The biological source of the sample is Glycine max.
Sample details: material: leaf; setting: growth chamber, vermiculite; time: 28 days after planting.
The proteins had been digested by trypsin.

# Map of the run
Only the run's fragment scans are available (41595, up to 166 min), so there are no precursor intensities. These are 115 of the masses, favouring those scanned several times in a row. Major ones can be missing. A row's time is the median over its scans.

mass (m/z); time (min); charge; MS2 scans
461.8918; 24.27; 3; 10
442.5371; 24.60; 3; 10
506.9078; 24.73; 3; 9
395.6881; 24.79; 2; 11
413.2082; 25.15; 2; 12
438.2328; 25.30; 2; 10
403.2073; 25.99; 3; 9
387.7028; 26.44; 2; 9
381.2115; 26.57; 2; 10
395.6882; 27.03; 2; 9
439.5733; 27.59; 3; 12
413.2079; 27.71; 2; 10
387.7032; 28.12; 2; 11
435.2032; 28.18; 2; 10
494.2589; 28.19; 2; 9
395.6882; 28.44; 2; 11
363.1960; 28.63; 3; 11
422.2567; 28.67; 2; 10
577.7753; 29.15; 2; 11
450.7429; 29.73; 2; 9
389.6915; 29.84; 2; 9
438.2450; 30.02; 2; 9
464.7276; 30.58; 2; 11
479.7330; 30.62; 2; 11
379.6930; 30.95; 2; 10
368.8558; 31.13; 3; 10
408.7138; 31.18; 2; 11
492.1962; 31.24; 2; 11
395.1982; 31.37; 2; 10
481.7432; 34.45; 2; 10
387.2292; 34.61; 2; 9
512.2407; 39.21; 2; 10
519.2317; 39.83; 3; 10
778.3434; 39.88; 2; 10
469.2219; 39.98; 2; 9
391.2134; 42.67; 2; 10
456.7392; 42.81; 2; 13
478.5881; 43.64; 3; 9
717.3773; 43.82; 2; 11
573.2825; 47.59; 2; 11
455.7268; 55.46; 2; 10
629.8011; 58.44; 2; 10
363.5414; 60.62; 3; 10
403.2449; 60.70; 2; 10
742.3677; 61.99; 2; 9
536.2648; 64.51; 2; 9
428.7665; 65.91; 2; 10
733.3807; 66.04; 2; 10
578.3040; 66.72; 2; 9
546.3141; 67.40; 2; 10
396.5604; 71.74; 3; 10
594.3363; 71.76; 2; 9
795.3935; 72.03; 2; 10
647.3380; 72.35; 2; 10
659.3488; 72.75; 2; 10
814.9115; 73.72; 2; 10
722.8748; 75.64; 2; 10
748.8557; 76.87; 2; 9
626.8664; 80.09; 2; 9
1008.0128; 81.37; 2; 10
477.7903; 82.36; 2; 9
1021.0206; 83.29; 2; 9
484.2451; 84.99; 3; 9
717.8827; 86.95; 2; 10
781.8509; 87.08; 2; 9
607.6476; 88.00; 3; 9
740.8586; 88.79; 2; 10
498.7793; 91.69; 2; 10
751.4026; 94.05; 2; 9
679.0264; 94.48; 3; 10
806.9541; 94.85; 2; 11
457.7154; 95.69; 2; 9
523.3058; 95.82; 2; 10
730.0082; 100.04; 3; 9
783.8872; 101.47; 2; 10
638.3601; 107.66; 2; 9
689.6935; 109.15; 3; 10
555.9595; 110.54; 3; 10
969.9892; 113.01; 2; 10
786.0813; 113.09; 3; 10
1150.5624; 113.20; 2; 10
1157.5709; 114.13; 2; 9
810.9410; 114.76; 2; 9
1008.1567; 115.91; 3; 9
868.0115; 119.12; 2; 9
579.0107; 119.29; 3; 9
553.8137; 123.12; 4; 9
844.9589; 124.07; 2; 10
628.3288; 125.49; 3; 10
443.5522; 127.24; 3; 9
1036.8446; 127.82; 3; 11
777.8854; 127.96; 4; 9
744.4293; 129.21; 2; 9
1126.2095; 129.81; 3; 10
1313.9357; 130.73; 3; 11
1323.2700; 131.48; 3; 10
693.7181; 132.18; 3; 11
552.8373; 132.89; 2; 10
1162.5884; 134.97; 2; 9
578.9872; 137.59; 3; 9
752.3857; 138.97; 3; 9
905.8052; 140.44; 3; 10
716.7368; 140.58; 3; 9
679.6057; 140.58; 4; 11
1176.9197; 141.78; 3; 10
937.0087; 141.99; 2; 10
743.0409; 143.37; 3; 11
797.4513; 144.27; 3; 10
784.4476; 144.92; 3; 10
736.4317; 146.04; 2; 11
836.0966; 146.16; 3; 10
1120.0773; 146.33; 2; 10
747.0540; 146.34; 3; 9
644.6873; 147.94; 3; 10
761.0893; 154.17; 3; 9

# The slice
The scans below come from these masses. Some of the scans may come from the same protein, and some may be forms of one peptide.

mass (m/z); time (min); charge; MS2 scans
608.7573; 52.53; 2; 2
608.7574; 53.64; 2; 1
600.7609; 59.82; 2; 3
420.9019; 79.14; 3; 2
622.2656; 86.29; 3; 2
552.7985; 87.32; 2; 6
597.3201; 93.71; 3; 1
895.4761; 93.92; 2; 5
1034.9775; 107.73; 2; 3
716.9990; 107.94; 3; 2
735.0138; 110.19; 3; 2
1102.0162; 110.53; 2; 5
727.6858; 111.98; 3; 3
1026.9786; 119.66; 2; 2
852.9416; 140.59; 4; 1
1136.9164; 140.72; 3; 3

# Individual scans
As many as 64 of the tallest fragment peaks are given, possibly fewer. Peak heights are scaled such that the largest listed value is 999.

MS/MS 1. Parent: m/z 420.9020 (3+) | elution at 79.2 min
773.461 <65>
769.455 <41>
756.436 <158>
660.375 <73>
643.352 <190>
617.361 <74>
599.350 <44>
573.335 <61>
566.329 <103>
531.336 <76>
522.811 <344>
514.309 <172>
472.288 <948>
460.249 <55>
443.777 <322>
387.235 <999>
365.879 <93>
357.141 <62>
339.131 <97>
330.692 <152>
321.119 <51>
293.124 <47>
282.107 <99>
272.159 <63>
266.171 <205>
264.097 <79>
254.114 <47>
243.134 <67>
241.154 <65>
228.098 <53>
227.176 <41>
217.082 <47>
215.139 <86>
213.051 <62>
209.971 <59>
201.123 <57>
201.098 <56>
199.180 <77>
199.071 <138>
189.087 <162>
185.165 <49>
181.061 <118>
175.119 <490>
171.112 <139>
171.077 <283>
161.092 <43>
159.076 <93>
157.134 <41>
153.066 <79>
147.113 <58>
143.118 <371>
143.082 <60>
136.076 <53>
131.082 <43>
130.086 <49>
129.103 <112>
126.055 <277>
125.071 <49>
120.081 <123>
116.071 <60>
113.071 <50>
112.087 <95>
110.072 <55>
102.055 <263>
Peak identities: 175.119 is y1; 531.336 is y4; 266.171 is y4(2+); 660.375 is y5; 330.692 is y5(2+); 773.461 is y6; 387.235 is y6(2+); 443.777 is y7(2+); 472.288 is y8(2+); 522.811 is y9(2+); 566.329 is y10(2+); 217.082 is b2; 514.309 is y4-NH3; 643.352 is y5-NH3; 756.436 is y6-NH3; 199.071 is b2-H2O; 357.141 is b4-H2O; 102.055 is a1; 189.087 is a2; 131.082 is int TG-CO; 143.118 is int GI-CO; 159.076 is int TG; 171.112 is int GI; 199.180 is int IL-CO; 201.123 is int SL; 215.139 is int LE-CO; 227.176 is int IL; 243.134 is int LE; 272.159 is int TGI; 112.087 is immonium R-NH3
Putative IDs:
1) ESTGILESLRR, probability 99%

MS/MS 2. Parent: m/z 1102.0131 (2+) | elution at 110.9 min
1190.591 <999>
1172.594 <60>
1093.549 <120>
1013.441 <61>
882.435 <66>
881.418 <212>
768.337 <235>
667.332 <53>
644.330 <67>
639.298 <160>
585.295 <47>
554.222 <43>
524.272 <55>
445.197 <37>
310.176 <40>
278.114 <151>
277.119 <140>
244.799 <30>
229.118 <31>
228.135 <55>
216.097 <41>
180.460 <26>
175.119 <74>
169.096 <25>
Peak identities: 310.176 is y2; 667.332 is y5; 1093.549 is y9; 1190.591 is y10; 278.114 is b3; 554.222 is b5; 1013.441 is b9; 1172.594 is y10-H2O; 881.418 is y15-NH3(2+); 216.097 is int TN; 228.135 is int NI; 277.119 is int FE; 524.272 is int PPETV; 639.298 is int PPETVD
Putative IDs:
1) GGYFEMTNIPPETVDEIYK, probability 90%

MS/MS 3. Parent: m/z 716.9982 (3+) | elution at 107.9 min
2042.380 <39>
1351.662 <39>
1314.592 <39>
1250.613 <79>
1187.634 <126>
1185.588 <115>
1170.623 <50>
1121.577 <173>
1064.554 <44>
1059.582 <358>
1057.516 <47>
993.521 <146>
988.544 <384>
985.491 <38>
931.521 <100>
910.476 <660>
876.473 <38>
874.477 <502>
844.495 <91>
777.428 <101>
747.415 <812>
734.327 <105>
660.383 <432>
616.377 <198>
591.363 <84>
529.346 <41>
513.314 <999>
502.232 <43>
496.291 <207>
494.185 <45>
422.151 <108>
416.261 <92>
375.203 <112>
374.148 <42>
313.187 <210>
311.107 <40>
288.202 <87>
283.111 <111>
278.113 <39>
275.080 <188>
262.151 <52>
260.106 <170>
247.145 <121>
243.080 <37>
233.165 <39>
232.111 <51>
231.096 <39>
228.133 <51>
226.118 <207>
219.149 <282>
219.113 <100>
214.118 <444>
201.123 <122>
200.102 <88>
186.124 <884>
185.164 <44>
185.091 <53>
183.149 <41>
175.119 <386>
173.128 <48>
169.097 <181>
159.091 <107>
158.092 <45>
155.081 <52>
Peak identities: 175.119 is y1; 288.202 is y2; 416.261 is y3; 513.314 is y4; 660.383 is y5; 747.415 is y6; 910.476 is y7; 1057.516 is y8; 214.118 is b2; 313.187 is b3; 734.327 is b6; 158.092 is y1-NH3; 496.291 is y4-NH3; 993.521 is y8-CH4SO; 1064.554 is y9-CH4SO; 1121.577 is y10-CH4SO; 1250.613 is y11-CH4SO; 1351.662 is y12-CH4SO; 186.124 is a2; 226.118 is int PQ; 231.096 is int TE; 232.111 is int VC(+57.02)-CO; 260.106 is int VC(+57.02); 275.080 is int C(+57.02)N; 283.111 is int M(+15.99)Y-CO; 311.107 is int M(+15.99)Y; 374.148 is int VC(+57.02)N; 422.151 is int C(+57.02)NF
Putative IDs:
1) NVVC(+57.02)NFTEGAM(+15.99)YSFPQIR, probability 99%

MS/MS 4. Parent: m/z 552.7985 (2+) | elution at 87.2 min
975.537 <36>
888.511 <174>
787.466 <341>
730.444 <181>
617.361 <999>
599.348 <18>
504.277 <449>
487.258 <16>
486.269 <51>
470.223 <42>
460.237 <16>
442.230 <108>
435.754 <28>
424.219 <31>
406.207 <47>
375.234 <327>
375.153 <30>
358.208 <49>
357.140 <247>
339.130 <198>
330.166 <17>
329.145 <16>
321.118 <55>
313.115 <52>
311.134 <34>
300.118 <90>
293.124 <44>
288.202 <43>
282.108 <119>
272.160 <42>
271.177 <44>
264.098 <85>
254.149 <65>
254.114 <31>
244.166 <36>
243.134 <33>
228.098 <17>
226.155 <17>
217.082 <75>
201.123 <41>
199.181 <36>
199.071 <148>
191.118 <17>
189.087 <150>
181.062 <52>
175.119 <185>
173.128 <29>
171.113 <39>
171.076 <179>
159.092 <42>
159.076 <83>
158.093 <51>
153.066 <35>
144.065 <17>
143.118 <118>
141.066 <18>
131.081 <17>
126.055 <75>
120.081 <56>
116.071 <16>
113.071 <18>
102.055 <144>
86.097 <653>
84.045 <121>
Compared with scan 1, the neutral mass is about 156.10 Da lighter. Shared peaks include that scan's b2 and y1. Moved by the same mass: scan 1's y4 to 375.234 (y3 here), y5 to 504.277 (y4 here), y6 to 617.361 (y5 here).
Peak identities: 175.119 is y1; 288.202 is y2; 375.234 is y3; 504.277 is y4; 617.361 is y5; 730.444 is y6; 787.466 is y7; 888.511 is y8; 975.537 is y9; 217.082 is b2; 375.153 is b4; 158.093 is y1-NH3; 271.177 is y2-NH3; 358.208 is y3-NH3; 486.269 is y4-H2O; 599.348 is y5-H2O; 435.754 is y8-H2O(2+); 199.071 is b2-H2O; 300.118 is b3-H2O; 357.140 is b4-H2O; 470.223 is b5-H2O; 102.055 is a1; 189.087 is a2; 131.081 is int TG-CO; 141.066 is int TG-H2O; 143.118 is int GI-CO; 159.076 is int TG; 171.113 is int GI; 173.128 is int SL-CO; 201.123 is int SL; 243.134 is int LE; 254.149 is int TGI-H2O; 272.160 is int TGI; 330.166 is int LES; 84.045 is immonium E-H2O; 86.097 is immonium L/I
Putative IDs:
1) ESTGILESLR, probability 99%

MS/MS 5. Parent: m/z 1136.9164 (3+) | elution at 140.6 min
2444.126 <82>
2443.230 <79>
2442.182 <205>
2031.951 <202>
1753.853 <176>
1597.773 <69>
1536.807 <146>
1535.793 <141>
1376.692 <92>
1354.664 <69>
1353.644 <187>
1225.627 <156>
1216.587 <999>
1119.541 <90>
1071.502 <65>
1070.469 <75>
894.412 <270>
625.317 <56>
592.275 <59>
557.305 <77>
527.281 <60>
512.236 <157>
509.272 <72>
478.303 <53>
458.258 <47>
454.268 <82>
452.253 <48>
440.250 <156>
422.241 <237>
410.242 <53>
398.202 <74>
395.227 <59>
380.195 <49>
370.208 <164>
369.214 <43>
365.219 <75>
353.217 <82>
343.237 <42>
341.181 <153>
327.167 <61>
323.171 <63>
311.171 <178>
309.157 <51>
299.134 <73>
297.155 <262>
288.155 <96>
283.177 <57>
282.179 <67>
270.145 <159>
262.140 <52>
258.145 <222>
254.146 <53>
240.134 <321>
Peak identities: 262.140 is y2; 512.236 is y4; 625.317 is y5; 894.412 is y8; 1119.541 is y10; 1216.587 is y11; 1353.644 is y12; 1597.773 is y14; 1753.853 is y16; 2031.951 is y18; 258.145 is b3; 458.258 is b5; 240.134 is b3-H2O; 353.217 is b4-H2O; 440.250 is b5-H2O; 270.145 is int SIS-H2O; 288.155 is int SIS; 297.155 is int PAQ; 299.134 is int SPN; 311.171 is int PNV; 323.171 is int PPQ; 380.195 is int PQPG; 398.202 is int SPNV; 410.242 is int PAQI; 557.305 is int PAQIF; 592.275 is int PPQPGD
Putative IDs:
1) VASISLSPNVPAQIFMGVMLHPPQPGDISYDK, probability 90%

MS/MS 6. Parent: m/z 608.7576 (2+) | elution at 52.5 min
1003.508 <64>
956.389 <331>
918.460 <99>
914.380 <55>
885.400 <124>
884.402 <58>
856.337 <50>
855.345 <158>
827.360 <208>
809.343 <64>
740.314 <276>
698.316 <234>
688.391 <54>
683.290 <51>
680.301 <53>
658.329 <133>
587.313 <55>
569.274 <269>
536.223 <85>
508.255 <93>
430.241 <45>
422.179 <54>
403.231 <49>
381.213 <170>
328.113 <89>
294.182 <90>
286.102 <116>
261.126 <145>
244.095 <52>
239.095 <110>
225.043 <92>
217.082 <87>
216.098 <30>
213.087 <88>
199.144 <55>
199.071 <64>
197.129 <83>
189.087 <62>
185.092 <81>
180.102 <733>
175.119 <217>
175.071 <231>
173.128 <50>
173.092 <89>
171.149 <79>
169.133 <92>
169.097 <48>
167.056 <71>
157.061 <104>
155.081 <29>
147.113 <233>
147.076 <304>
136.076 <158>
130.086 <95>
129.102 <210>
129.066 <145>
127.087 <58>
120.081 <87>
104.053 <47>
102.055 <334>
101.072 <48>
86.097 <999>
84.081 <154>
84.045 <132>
Peak identities: 175.119 is y1; 422.179 is y3; 536.223 is y4; 683.290 is y5; 740.314 is y6; 855.345 is y7; 956.389 is y8; 261.126 is b2; 197.129 is b2-CH4SO; 86.097 is immonium L/I; 104.053 is immonium M; 120.081 is immonium F
Putative IDs:
1) LM(+15.99)TDGFNSC(+57.02)R, probability 50%
2) IM(+15.99)TDGFNSC(+57.02)R, probability 50%
These differ only by I and L, which have the same mass.

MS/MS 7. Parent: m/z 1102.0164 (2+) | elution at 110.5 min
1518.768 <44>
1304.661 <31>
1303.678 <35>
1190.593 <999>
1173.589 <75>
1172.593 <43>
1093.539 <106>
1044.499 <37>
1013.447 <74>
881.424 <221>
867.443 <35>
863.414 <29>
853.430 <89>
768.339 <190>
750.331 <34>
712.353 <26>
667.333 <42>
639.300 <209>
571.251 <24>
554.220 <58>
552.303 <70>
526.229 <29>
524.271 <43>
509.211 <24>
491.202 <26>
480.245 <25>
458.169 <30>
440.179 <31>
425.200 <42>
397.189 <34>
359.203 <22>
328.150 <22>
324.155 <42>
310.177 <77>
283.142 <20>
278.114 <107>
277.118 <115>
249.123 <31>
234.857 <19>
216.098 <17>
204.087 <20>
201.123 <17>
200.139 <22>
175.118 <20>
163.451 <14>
The same precursor as scan 2 and at about the same time. Shared peaks include that scan's b3, b5, b9, y2, y5, y9 and y10.
Peak identities: 310.177 is y2; 552.303 is y4; 667.333 is y5; 867.443 is y7; 1093.539 is y9; 1190.593 is y10; 1303.678 is y11; 1518.768 is y13; 278.114 is b3; 554.220 is b5; 1013.447 is b9; 1172.593 is y10-H2O; 881.424 is y15-NH3(2+); 526.229 is a5; 201.123 is int TV; 216.098 is int TN; 249.123 is int FE-CO; 277.118 is int FE; 324.155 is int PPE; 328.150 is int PET; 425.200 is int PPET; 440.179 is int YFE; 524.271 is int PPETV; 639.300 is int PPETVD
Putative IDs:
1) GGYFEMTNIPPETVDEIYK, probability 99%

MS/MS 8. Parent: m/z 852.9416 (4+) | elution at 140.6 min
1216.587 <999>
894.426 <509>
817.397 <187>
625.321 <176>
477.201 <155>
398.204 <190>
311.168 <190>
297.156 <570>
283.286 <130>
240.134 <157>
Same neutral mass as scan 5, at another charge and at about the same time. The peaks in common include scan 5's y5, y8 and y11.
Peak identities: 625.321 is y5; 894.426 is y8; 1216.587 is y11; 240.134 is b3-H2O; 297.156 is int PAQ; 398.204 is int SPNV
Putative IDs:
1) VASISLSPNVPAQIFMGVMLHPPQPGDISYDK, probability 60%

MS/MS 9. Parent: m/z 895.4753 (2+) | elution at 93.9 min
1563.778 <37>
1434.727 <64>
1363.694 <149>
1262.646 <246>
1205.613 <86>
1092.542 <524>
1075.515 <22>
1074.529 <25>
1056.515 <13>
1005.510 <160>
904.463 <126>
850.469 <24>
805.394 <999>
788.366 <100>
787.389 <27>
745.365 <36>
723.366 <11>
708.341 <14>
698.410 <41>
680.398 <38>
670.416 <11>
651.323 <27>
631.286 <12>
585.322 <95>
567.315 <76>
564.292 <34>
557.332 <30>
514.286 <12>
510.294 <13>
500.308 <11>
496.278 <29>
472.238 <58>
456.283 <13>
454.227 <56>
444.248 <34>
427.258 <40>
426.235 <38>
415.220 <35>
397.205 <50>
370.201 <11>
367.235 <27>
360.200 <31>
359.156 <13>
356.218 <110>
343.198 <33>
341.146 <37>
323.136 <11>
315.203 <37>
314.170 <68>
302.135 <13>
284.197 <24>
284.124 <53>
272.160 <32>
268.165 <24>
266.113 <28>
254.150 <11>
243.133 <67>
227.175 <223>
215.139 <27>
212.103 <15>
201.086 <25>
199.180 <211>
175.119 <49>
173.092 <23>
Peak identities: 175.119 is y1; 360.200 is y3; 564.292 is y5; 651.323 is y6; 708.341 is y7; 805.394 is y8; 904.463 is y9; 1005.510 is y10; 1092.542 is y11; 1205.613 is y12; 1262.646 is y13; 1363.694 is y14; 1434.727 is y15; 1563.778 is y16; 227.175 is b2; 356.218 is b3; 427.258 is b4; 585.322 is b6; 698.410 is b7; 787.389 is y8-H2O; 788.366 is y8-NH3; 1074.529 is y11-H2O; 1075.515 is y11-NH3; 510.294 is b5-H2O; 567.315 is b6-H2O; 680.398 is b7-H2O; 199.180 is a2; 557.332 is a6; 670.416 is a7; 173.092 is int AT; 201.086 is int EA; 215.139 is int LE-CO; 243.133 is int LE; 254.150 is int VPG; 272.160 is int TGI; 284.124 is int EAT-H2O; 302.135 is int EAT; 314.170 is int LEA; 343.198 is int ATGI; 359.156 is int EATG; 415.220 is int LEAT
Putative IDs:
1) LLEATGISTVPGSGFGQR, probability 99%

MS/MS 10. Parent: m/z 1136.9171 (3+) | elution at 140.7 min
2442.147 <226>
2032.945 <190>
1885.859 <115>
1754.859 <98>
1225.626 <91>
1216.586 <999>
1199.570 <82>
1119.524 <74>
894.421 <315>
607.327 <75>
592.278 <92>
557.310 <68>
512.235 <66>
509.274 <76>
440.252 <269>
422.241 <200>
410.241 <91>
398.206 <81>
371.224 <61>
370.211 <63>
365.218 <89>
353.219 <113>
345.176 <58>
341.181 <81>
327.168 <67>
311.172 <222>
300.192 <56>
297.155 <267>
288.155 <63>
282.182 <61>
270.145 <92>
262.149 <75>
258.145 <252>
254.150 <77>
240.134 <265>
Same precursor as scan 5 and at about the same time. Shared peaks include that scan's b3, y4, y8, y10 and y11.
Peak identities: 512.235 is y4; 894.421 is y8; 1119.524 is y10; 1216.586 is y11; 258.145 is b3; 1199.570 is y11-NH3; 240.134 is b3-H2O; 353.219 is b4-H2O; 440.252 is b5-H2O; 270.145 is int SIS-H2O; 288.155 is int SIS; 297.155 is int PAQ; 311.172 is int PNV; 398.206 is int SPNV; 410.241 is int PAQI; 557.310 is int PAQIF
Putative IDs:
1) VASISLSPNVPAQIFMGVMLHPPQPGDISYDK, probability 60%

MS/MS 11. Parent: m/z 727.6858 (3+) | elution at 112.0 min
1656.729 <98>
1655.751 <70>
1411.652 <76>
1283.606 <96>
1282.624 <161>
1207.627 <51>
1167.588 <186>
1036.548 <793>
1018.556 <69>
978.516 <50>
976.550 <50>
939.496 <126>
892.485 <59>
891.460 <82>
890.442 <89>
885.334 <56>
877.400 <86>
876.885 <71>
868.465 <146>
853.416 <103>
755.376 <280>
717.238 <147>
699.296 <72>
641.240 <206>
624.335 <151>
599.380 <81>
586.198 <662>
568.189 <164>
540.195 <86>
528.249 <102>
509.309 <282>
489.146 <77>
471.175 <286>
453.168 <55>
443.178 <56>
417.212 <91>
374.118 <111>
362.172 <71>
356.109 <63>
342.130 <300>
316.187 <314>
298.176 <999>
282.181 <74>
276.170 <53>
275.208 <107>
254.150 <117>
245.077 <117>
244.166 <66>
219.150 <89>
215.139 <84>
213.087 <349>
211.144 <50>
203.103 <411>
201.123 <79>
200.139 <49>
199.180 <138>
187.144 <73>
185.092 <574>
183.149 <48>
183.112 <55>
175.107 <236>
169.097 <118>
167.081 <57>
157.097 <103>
Peak identities: 275.208 is y2; 509.309 is y4; 624.335 is y5; 755.376 is y6; 868.465 is y7; 939.496 is y8; 1036.548 is y9; 1167.588 is y10; 1282.624 is y11; 1411.652 is y12; 203.103 is b2; 316.187 is b3; 185.092 is b2-H2O; 298.176 is b3-H2O; 175.107 is a2; 169.097 is int PA; 183.149 is int LP-CO; 187.144 is int TI-CO; 211.144 is int LP; 213.087 is int PD; 215.139 is int TI; 245.077 is int DE; 276.170 is int FK; 282.181 is int PAI; 342.130 is int PDE; 356.109 is int DEE-H2O; 374.118 is int DEE; 471.175 is int PDEE; 489.146 is int DEED; 528.249 is int PAIMD; 586.198 is int PDEED; 717.238 is int PDEEDM
Putative IDs:
1) TTILPDEEDMPAIMDSFKK, probability 99%

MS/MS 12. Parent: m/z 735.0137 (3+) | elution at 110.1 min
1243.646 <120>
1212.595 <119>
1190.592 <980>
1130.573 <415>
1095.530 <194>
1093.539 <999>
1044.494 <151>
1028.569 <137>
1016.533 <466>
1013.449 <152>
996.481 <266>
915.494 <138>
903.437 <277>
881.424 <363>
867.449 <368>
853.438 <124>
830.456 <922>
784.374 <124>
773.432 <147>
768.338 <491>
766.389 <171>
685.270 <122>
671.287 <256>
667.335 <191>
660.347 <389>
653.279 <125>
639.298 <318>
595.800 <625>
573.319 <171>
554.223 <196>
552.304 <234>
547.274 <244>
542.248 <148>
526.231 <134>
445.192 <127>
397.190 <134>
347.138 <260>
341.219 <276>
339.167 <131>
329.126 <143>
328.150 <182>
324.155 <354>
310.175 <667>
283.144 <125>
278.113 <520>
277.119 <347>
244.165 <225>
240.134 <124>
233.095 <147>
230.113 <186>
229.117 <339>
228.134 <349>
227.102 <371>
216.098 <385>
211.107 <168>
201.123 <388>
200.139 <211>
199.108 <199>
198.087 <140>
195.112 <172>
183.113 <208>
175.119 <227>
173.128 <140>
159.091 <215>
Same neutral mass as scan 7, in a different charge state and at about the same time. The peaks in common include scan 7's b5, b9, y2, y4, y5, y7, y9 and y10.
Peak identities: 310.175 is y2; 552.304 is y4; 667.335 is y5; 766.389 is y6; 867.449 is y7; 996.481 is y8; 1093.539 is y9; 547.274 is y9(2+); 1190.592 is y10; 595.800 is y10(2+); 278.113 is b3; 554.223 is b5; 685.270 is b6; 1013.449 is b9; 881.424 is y15-NH3(2+); 526.231 is a5; 324.155 is int PPE; 328.150 is int PET; 329.126 is int MTN-H2O; 347.138 is int MTN; 445.192 is int ETVD; 542.248 is int PETVD; 639.298 is int PPETVD; 671.287 is int PETVDE
Putative IDs:
1) GGYFEMTNIPPETVDEIYK, probability 99%

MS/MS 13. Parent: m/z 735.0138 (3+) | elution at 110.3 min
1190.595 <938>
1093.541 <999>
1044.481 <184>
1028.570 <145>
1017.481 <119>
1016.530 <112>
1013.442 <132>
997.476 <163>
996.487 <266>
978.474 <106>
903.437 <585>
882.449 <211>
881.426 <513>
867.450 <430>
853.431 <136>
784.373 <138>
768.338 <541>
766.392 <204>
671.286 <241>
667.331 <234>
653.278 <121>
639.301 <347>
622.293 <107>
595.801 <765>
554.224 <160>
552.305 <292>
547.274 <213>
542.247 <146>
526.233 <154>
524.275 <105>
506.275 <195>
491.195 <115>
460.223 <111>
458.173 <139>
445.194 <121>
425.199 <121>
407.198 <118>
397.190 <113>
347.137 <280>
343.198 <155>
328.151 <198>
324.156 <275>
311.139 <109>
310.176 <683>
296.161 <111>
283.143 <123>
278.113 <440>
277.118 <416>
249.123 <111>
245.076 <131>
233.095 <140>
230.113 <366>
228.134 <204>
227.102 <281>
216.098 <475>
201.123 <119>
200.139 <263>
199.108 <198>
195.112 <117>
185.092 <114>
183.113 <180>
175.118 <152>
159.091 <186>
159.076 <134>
The same precursor as scan 12 and at about the same time. The peaks in common include scan 12's y5, y6, y7, y8, y9, y9(2+), y10 and y10(2+).
Peak identities: 310.176 is y2; 552.305 is y4; 667.331 is y5; 766.392 is y6; 867.450 is y7; 996.487 is y8; 1093.541 is y9; 547.274 is y9(2+); 1190.595 is y10; 595.801 is y10(2+); 278.113 is b3; 554.224 is b5; 1013.442 is b9; 978.474 is y8-H2O; 881.426 is y15-NH3(2+); 526.233 is a5; 183.113 is int TV-H2O; 195.112 is int PP; 199.108 is int PE-CO; 200.139 is int NI-CO; 201.123 is int TV; 216.098 is int TN; 227.102 is int PE; 228.134 is int NI; 233.095 is int MT; 245.076 is int DE; 249.123 is int FE-CO; 277.118 is int FE; 283.143 is int YF-CO; 311.139 is int YF; 324.156 is int PPE; 328.151 is int PET; 347.137 is int MTN; 445.194 is int ETVD; 460.223 is int MTNI; 524.275 is int PPETV; 542.247 is int PETVD; 639.301 is int PPETVD; 671.286 is int PETVDE
Putative IDs:
1) GGYFEMTNIPPETVDEIYK, probability 99%

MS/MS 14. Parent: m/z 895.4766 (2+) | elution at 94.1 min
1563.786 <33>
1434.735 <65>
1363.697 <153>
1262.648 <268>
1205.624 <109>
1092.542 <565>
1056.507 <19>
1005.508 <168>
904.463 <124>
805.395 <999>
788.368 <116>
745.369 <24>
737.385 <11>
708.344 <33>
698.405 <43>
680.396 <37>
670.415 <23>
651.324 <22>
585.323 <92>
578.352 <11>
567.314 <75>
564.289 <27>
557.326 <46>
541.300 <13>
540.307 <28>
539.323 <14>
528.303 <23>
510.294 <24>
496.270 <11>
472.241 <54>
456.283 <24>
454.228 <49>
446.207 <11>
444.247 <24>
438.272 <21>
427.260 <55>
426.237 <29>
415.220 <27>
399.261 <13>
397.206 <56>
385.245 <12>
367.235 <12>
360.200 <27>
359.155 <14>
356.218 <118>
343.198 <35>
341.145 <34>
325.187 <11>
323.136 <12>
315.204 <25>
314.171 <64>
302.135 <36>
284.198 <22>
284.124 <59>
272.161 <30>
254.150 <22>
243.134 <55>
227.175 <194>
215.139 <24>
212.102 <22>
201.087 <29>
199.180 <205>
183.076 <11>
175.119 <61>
Same precursor as scan 9 and at about the same time. Shared peaks include that scan's y9, y10, y11, y12, y13, y14, y15 and y16.
Peak identities: 175.119 is y1; 360.200 is y3; 564.289 is y5; 651.324 is y6; 708.344 is y7; 805.395 is y8; 904.463 is y9; 1005.508 is y10; 1092.542 is y11; 1205.624 is y12; 1262.648 is y13; 1363.697 is y14; 1434.735 is y15; 1563.786 is y16; 227.175 is b2; 356.218 is b3; 427.260 is b4; 528.303 is b5; 585.323 is b6; 698.405 is b7; 788.368 is y8-NH3; 510.294 is b5-H2O; 567.314 is b6-H2O; 680.396 is b7-H2O; 199.180 is a2; 399.261 is a4; 557.326 is a6; 670.415 is a7; 183.076 is int EA-H2O; 201.087 is int EA; 215.139 is int LE-CO; 243.134 is int LE; 254.150 is int VPG; 272.161 is int TGI; 284.124 is int EAT-H2O; 302.135 is int EAT; 314.171 is int LEA; 343.198 is int ATGI; 359.155 is int EATG; 415.220 is int LEAT; 446.207 is int PGSGF
Putative IDs:
1) LLEATGISTVPGSGFGQR, probability 99%

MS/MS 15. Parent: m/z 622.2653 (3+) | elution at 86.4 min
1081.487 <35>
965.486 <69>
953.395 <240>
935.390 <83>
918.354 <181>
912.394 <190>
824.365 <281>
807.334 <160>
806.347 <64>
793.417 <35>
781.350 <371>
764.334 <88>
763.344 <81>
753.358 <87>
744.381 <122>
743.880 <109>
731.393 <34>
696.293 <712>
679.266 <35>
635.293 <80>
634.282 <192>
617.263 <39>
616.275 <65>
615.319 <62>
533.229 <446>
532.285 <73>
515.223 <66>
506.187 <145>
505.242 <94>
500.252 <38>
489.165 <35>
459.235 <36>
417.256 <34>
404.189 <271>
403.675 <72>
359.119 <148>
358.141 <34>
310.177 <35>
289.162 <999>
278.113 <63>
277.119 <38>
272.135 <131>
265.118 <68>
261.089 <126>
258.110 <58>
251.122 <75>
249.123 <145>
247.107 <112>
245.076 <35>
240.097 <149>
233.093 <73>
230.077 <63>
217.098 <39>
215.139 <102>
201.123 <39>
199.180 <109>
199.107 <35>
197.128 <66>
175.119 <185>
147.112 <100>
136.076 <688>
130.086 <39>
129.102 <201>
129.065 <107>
Peak identities: 175.119 is y1; 289.162 is y2; 404.189 is y3; 533.229 is y4; 696.293 is y5; 953.395 is y7; 505.242 is b4; 634.282 is b5; 781.350 is b6; 912.394 is b7; 272.135 is y2-NH3; 515.223 is y4-H2O; 679.266 is y5-NH3; 806.347 is y6-H2O; 807.334 is y6-NH3; 403.675 is y6-H2O(2+); 935.390 is y7-H2O; 616.275 is b5-H2O; 763.344 is b6-H2O; 753.358 is a6; 230.077 is int ND; 240.097 is int EQ-H2O; 245.076 is int DE; 249.123 is int EF-CO; 258.110 is int EQ; 261.089 is int ME; 277.119 is int EF; 359.119 is int NDE; 506.187 is int FNDE; 136.076 is immonium Y
Putative IDs:
1) KFNDEFMEQYEDNR, probability 99%

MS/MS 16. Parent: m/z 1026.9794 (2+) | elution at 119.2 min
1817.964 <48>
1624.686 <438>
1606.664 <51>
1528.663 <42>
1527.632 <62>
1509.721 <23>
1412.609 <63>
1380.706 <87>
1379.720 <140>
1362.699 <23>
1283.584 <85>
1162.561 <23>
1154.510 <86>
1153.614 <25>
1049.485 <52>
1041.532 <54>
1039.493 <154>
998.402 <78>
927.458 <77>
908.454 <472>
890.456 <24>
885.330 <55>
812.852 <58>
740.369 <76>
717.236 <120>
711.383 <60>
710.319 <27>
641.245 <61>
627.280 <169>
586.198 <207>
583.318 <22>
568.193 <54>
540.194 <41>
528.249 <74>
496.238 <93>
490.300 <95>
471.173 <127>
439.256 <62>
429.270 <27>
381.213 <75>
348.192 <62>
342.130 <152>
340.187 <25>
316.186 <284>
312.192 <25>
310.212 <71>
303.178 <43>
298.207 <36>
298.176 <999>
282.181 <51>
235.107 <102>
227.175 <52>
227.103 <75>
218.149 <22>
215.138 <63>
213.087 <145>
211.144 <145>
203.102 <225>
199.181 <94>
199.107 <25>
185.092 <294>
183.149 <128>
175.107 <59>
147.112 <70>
Against scan 11, the neutral mass is about 128.09 Da lighter. Recurring here: scan 11's b2 and b3. Shifted by that mass: that scan's y2 to 147.112 (y1 here), y4 to 381.213 (y3 here), y5 to 496.238 (y4 here), y6 to 627.280 (y5 here), y7 to 740.369 (y6 here).
Peak identities: 147.112 is y1; 381.213 is y3; 496.238 is y4; 627.280 is y5; 740.369 is y6; 908.454 is y8; 1039.493 is y9; 1412.609 is y12; 1527.632 is y13; 1624.686 is y14; 812.852 is y14(2+); 203.102 is b2; 316.186 is b3; 429.270 is b4; 1606.664 is y14-H2O; 185.092 is b2-H2O; 298.176 is b3-H2O; 175.107 is a2; 183.149 is int LP-CO; 199.181 is int IL-CO; 211.144 is int LP; 213.087 is int PD; 215.138 is int TI; 227.175 is int IL; 282.181 is int PAI; 342.130 is int PDE; 439.256 is int ILPD; 471.173 is int PDEE; 528.249 is int PAIMD; 586.198 is int PDEED; 717.236 is int PDEEDM
Putative IDs:
1) TTILPDEEDMPAIMDSFK, probability 99%
Probably co-isolated: YAIIC(+57.02)QENGLVPIVEPEILTDGAHDIAK (3+), giving 218.149 is y2; 235.107 is b2; 348.192 is b3; 583.318 is y5; 927.458 is y9; 1153.614 is y11; 1162.561 is b10; 1379.720 is y13; 1817.964 is y17

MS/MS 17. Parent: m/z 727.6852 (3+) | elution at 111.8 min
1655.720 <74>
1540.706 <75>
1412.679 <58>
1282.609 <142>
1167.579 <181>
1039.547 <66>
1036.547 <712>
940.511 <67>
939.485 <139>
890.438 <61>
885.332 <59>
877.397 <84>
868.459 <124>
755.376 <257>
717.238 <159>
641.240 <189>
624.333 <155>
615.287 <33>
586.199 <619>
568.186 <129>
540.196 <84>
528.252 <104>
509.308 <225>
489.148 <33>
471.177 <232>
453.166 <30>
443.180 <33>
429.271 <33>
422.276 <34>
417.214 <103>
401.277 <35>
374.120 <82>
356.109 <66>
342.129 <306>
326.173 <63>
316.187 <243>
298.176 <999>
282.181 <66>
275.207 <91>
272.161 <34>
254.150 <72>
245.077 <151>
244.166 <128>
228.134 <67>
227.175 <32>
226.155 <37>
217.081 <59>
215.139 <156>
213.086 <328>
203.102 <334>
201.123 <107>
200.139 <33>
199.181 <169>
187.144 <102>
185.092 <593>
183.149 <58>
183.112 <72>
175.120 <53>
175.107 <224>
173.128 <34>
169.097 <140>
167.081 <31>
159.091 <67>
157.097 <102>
Same precursor as scan 11 and at about the same time. Shared peaks include that scan's y4, y5, y6, y7, y8, y9, y10 and y11.
Peak identities: 275.207 is y2; 422.276 is y3; 509.308 is y4; 624.333 is y5; 755.376 is y6; 868.459 is y7; 939.485 is y8; 1036.547 is y9; 1167.579 is y10; 1282.609 is y11; 1540.706 is y13; 1655.720 is y14; 203.102 is b2; 316.187 is b3; 429.271 is b4; 185.092 is b2-H2O; 298.176 is b3-H2O; 175.107 is a2; 401.277 is a4; 169.097 is int PA; 187.144 is int TI-CO; 199.181 is int IL-CO; 213.086 is int PD; 215.139 is int TI; 217.081 is int DE-CO; 227.175 is int IL; 245.077 is int DE; 282.181 is int PAI; 326.173 is int LPD; 342.129 is int PDE; 356.109 is int DEE-H2O; 374.120 is int DEE; 489.148 is int DEED; 528.252 is int PAIMD; 586.199 is int PDEED; 717.238 is int PDEEDM
Putative IDs:
1) TTILPDEEDMPAIMDSFKK, probability 99%

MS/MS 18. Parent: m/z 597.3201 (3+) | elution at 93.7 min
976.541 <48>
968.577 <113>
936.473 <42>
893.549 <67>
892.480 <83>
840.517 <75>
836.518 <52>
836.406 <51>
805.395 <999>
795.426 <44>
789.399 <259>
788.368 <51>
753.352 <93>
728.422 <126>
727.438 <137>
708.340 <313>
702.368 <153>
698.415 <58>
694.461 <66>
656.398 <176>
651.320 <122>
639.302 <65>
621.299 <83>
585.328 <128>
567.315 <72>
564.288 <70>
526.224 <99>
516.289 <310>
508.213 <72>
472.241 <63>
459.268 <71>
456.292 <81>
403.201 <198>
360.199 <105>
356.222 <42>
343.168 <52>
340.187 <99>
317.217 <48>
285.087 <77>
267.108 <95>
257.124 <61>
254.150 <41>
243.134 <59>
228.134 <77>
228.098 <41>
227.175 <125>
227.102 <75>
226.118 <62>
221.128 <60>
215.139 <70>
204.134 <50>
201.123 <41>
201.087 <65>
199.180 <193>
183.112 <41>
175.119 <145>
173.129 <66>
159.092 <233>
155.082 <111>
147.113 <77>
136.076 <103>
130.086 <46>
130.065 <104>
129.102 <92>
The same neutral mass as scan 14, in a different charge state and at about the same time. The peaks in common include scan 14's b6, b7, y1, y3, y5, y6, y7 and y8.
Peak identities: 175.119 is y1; 360.199 is y3; 564.288 is y5; 651.320 is y6; 708.340 is y7; 805.395 is y8; 403.201 is y8(2+); 227.175 is b2; 356.222 is b3; 585.328 is b6; 698.415 is b7; 343.168 is y3-NH3; 788.368 is y8-NH3; 567.315 is b6-H2O; 199.180 is a2; 254.150 is int VPG
Putative IDs:
1) LLEATGISTVPGSGFGQR, probability 99%

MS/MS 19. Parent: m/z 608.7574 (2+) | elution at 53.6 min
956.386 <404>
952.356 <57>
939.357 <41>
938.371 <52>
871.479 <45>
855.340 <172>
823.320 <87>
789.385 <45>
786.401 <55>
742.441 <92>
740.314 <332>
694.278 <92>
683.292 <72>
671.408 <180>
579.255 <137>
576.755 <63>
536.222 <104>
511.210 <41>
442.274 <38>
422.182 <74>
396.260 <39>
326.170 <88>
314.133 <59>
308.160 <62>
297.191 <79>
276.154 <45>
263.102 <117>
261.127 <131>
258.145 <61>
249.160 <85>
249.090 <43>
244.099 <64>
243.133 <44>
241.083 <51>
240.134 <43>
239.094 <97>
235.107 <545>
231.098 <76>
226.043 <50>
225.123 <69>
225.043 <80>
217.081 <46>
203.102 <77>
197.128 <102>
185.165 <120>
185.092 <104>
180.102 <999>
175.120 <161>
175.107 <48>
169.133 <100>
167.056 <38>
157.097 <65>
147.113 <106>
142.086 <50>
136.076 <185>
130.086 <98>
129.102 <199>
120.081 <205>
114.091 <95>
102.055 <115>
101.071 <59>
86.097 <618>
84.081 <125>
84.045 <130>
Peak identities: 175.120 is y1; 422.182 is y3; 536.222 is y4; 683.292 is y5; 740.314 is y6; 855.340 is y7; 956.386 is y8; 261.127 is b2; 938.371 is y8-H2O; 939.357 is y8-NH3; 197.128 is b2-CH4SO; 576.755 is prec-CH4SO(2+); 86.097 is immonium L/I; 120.081 is immonium F
Putative IDs:
1) LM(+15.99)TDGFNSC(+57.02)R, probability 50%
2) IM(+15.99)TDGFNSC(+57.02)R, probability 50%
These differ only by I and L, which have the same mass.

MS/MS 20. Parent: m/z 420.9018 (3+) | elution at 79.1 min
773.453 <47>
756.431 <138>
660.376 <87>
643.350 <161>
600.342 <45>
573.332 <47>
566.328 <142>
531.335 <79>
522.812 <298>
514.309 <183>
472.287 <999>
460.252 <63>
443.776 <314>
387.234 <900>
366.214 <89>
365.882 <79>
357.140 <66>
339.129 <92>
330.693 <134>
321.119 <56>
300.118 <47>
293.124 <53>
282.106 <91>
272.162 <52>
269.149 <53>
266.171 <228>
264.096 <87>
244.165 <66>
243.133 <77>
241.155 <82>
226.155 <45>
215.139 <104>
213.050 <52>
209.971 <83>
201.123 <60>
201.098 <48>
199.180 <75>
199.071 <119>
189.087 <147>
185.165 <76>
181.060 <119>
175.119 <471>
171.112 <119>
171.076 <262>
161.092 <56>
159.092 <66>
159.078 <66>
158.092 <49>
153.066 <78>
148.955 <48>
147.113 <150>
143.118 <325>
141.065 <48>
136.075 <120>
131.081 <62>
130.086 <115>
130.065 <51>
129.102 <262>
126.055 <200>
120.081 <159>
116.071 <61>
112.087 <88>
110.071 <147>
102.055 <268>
The same precursor as scan 1 and at about the same time. Recurring here: scan 1's y4(2+), y5, y5(2+), y6(2+), y7(2+), y8(2+), y9(2+) and y10(2+).
Peak identities: 175.119 is y1; 531.335 is y4; 266.171 is y4(2+); 660.376 is y5; 330.693 is y5(2+); 387.234 is y6(2+); 443.776 is y7(2+); 472.287 is y8(2+); 522.812 is y9(2+); 566.328 is y10(2+); 158.092 is y1-NH3; 514.309 is y4-NH3; 643.350 is y5-NH3; 756.431 is y6-NH3; 199.071 is b2-H2O; 300.118 is b3-H2O; 357.140 is b4-H2O; 102.055 is a1; 189.087 is a2; 131.081 is int TG-CO; 141.065 is int TG-H2O; 143.118 is int GI-CO; 159.078 is int TG; 171.112 is int GI; 201.123 is int SL; 215.139 is int LE-CO; 243.133 is int LE; 272.162 is int TGI; 112.087 is immonium R-NH3
Putative IDs:
1) ESTGILESLRR, probability 99%

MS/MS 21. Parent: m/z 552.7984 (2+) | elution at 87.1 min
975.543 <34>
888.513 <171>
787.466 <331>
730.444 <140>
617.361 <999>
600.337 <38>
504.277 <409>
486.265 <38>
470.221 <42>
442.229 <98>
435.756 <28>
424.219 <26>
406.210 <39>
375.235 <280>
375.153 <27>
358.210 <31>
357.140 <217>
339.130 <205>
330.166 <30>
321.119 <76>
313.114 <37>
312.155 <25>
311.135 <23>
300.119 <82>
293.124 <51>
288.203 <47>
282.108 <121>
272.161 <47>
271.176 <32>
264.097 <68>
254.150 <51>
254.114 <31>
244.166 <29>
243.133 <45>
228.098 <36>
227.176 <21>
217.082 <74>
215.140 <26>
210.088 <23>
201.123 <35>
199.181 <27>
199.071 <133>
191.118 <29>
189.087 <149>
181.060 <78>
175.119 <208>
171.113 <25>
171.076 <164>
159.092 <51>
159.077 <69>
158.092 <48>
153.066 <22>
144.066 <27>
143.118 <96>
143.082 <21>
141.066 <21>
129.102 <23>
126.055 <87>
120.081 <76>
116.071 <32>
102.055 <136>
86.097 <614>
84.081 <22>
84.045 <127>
Same precursor as scan 4 and at about the same time. Shared peaks include that scan's y2, y3, y4, y5, y6, y7, y8 and y9.
Peak identities: 175.119 is y1; 288.203 is y2; 375.235 is y3; 504.277 is y4; 617.361 is y5; 730.444 is y6; 787.466 is y7; 888.513 is y8; 975.543 is y9; 217.082 is b2; 375.153 is b4; 158.092 is y1-NH3; 271.176 is y2-NH3; 358.210 is y3-NH3; 486.265 is y4-H2O; 600.337 is y5-NH3; 435.756 is y8-H2O(2+); 199.071 is b2-H2O; 300.119 is b3-H2O; 357.140 is b4-H2O; 470.221 is b5-H2O; 102.055 is a1; 189.087 is a2; 141.066 is int TG-H2O; 143.118 is int GI-CO; 159.077 is int TG; 171.113 is int GI; 199.181 is int IL-CO; 201.123 is int SL; 215.140 is int LE-CO; 227.176 is int IL; 243.133 is int LE; 254.150 is int TGI-H2O; 272.161 is int TGI; 312.155 is int LES-H2O; 330.166 is int LES; 84.045 is immonium E-H2O; 86.097 is immonium L/I
Putative IDs:
1) ESTGILESLR, probability 99%

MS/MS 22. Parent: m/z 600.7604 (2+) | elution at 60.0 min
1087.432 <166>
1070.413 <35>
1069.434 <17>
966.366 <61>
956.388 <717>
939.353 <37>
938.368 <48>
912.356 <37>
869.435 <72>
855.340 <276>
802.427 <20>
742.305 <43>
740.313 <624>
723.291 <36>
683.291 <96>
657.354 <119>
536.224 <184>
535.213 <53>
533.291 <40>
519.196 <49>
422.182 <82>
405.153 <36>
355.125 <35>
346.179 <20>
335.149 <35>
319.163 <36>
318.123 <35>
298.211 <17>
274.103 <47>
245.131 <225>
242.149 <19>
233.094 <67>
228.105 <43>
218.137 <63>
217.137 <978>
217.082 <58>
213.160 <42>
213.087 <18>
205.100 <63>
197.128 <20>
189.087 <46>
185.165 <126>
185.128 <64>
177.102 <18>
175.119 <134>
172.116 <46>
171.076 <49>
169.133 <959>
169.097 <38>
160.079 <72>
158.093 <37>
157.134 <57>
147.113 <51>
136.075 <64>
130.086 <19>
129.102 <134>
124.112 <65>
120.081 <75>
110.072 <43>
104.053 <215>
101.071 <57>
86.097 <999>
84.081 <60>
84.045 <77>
Peak identities: 175.119 is y1; 335.149 is y2; 422.182 is y3; 536.224 is y4; 683.291 is y5; 740.313 is y6; 855.340 is y7; 956.388 is y8; 1087.432 is y9; 245.131 is b2; 346.179 is b3; 158.093 is y1-NH3; 318.123 is y2-NH3; 405.153 is y3-NH3; 519.196 is y4-NH3; 723.291 is y6-NH3; 939.353 is y8-NH3; 535.213 is y9-H2O(2+); 217.137 is a2; 189.087 is int TD-CO; 205.100 is int MT-CO; 217.082 is int TD; 233.094 is int MT; 274.103 is int TDG; 86.097 is immonium L/I; 104.053 is immonium M; 120.081 is immonium F
Putative IDs:
1) LMTDGFNSC(+57.02)R, probability 50%
2) IMTDGFNSC(+57.02)R, probability 50%
These differ only by I and L, which have the same mass.

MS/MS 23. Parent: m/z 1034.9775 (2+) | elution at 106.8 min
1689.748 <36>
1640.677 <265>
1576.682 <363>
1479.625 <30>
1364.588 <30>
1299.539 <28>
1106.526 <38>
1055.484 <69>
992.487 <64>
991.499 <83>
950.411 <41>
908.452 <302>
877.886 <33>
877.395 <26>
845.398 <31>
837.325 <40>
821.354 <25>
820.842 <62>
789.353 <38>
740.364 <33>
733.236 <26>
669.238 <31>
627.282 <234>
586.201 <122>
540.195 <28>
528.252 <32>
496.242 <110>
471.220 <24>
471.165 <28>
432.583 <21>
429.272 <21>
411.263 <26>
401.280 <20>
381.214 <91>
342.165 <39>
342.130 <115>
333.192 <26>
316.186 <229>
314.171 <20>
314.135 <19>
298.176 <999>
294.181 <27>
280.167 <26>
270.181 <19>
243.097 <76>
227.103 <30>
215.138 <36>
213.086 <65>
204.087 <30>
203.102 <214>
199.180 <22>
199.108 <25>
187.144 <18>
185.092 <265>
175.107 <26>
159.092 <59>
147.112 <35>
Relative to scan 16, the neutral mass is about 16.00 Da heavier. Recurring here: scan 16's b3, b4, y1, y3, y4, y5, y6 and y8. Moved by the same mass, divided by the ion's charge: scan 16's y9 to 1055.484, y14 to 1640.677, y14(2+) to 820.842.
Peak identities: 147.112 is y1; 294.181 is y2; 381.214 is y3; 496.242 is y4; 627.282 is y5; 740.364 is y6; 908.452 is y8; 1055.484 is y9; 528.252 is y9(2+); 1299.539 is y11; 1640.677 is y14; 820.842 is y14(2+); 877.395 is y15(2+); 203.102 is b2; 316.186 is b3; 429.272 is b4; 1479.625 is y13-CH4SO; 1576.682 is y14-CH4SO; 185.092 is b2-H2O; 298.176 is b3-H2O; 411.263 is b4-H2O; 175.107 is a2; 187.144 is int TI-CO; 213.086 is int PD; 215.138 is int TI; 342.130 is int PDE; 586.201 is int PDEED; 733.236 is int PDEEDM(+15.99)
Putative IDs:
1) TTILPDEEDM(+15.99)PAIMDSFK, probability 99%

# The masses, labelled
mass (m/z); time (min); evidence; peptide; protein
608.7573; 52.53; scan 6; LM(+15.99)TDGFNSC(+57.02)R (I or L uncertain); ALAAT2
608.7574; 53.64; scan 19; LM(+15.99)TDGFNSC(+57.02)R (I or L uncertain); ALAAT2
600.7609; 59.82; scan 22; LMTDGFNSC(+57.02)R (I or L uncertain); ALAAT2
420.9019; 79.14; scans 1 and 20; ESTGILESLRR; ALAAT2
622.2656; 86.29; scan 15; KFNDEFMEQYEDNR; ALAAT2
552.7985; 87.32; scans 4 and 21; ESTGILESLR; ALAAT2
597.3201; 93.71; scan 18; LLEATGISTVPGSGFGQR; ALAAT2
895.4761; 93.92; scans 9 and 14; LLEATGISTVPGSGFGQR; ALAAT2
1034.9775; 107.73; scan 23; TTILPDEEDM(+15.99)PAIMDSFK; ALAAT2
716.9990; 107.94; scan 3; NVVC(+57.02)NFTEGAM(+15.99)YSFPQIR; ALAAT2
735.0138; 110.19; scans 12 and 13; GGYFEMTNIPPETVDEIYK; ALAAT2
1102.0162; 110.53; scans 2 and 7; GGYFEMTNIPPETVDEIYK; ALAAT2
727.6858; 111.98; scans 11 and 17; TTILPDEEDMPAIMDSFKK; ALAAT2
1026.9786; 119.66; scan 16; TTILPDEEDMPAIMDSFK; ALAAT2
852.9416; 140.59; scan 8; VASISLSPNVPAQIFMGVMLHPPQPGDISYDK (uncertain); ALAAT2, if the peptide is right
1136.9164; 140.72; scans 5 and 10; VASISLSPNVPAQIFMGVMLHPPQPGDISYDK; ALAAT2

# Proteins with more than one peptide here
- Scans 1, 2, 3, 4, 5, 6, 7, 9, 11, 12, 13, 14, 15, 16, 17, 18, 19, 20, 21, 22 and 23: 10 peptides of Aminotransferase class I/classII large domain-containing protein (ALAAT2, I1J547). These scans cover residues 301-351, 355-365, 369-396, 420-437 and 445-476 of its 481 residues. Scans 8 and 10 may belong here too.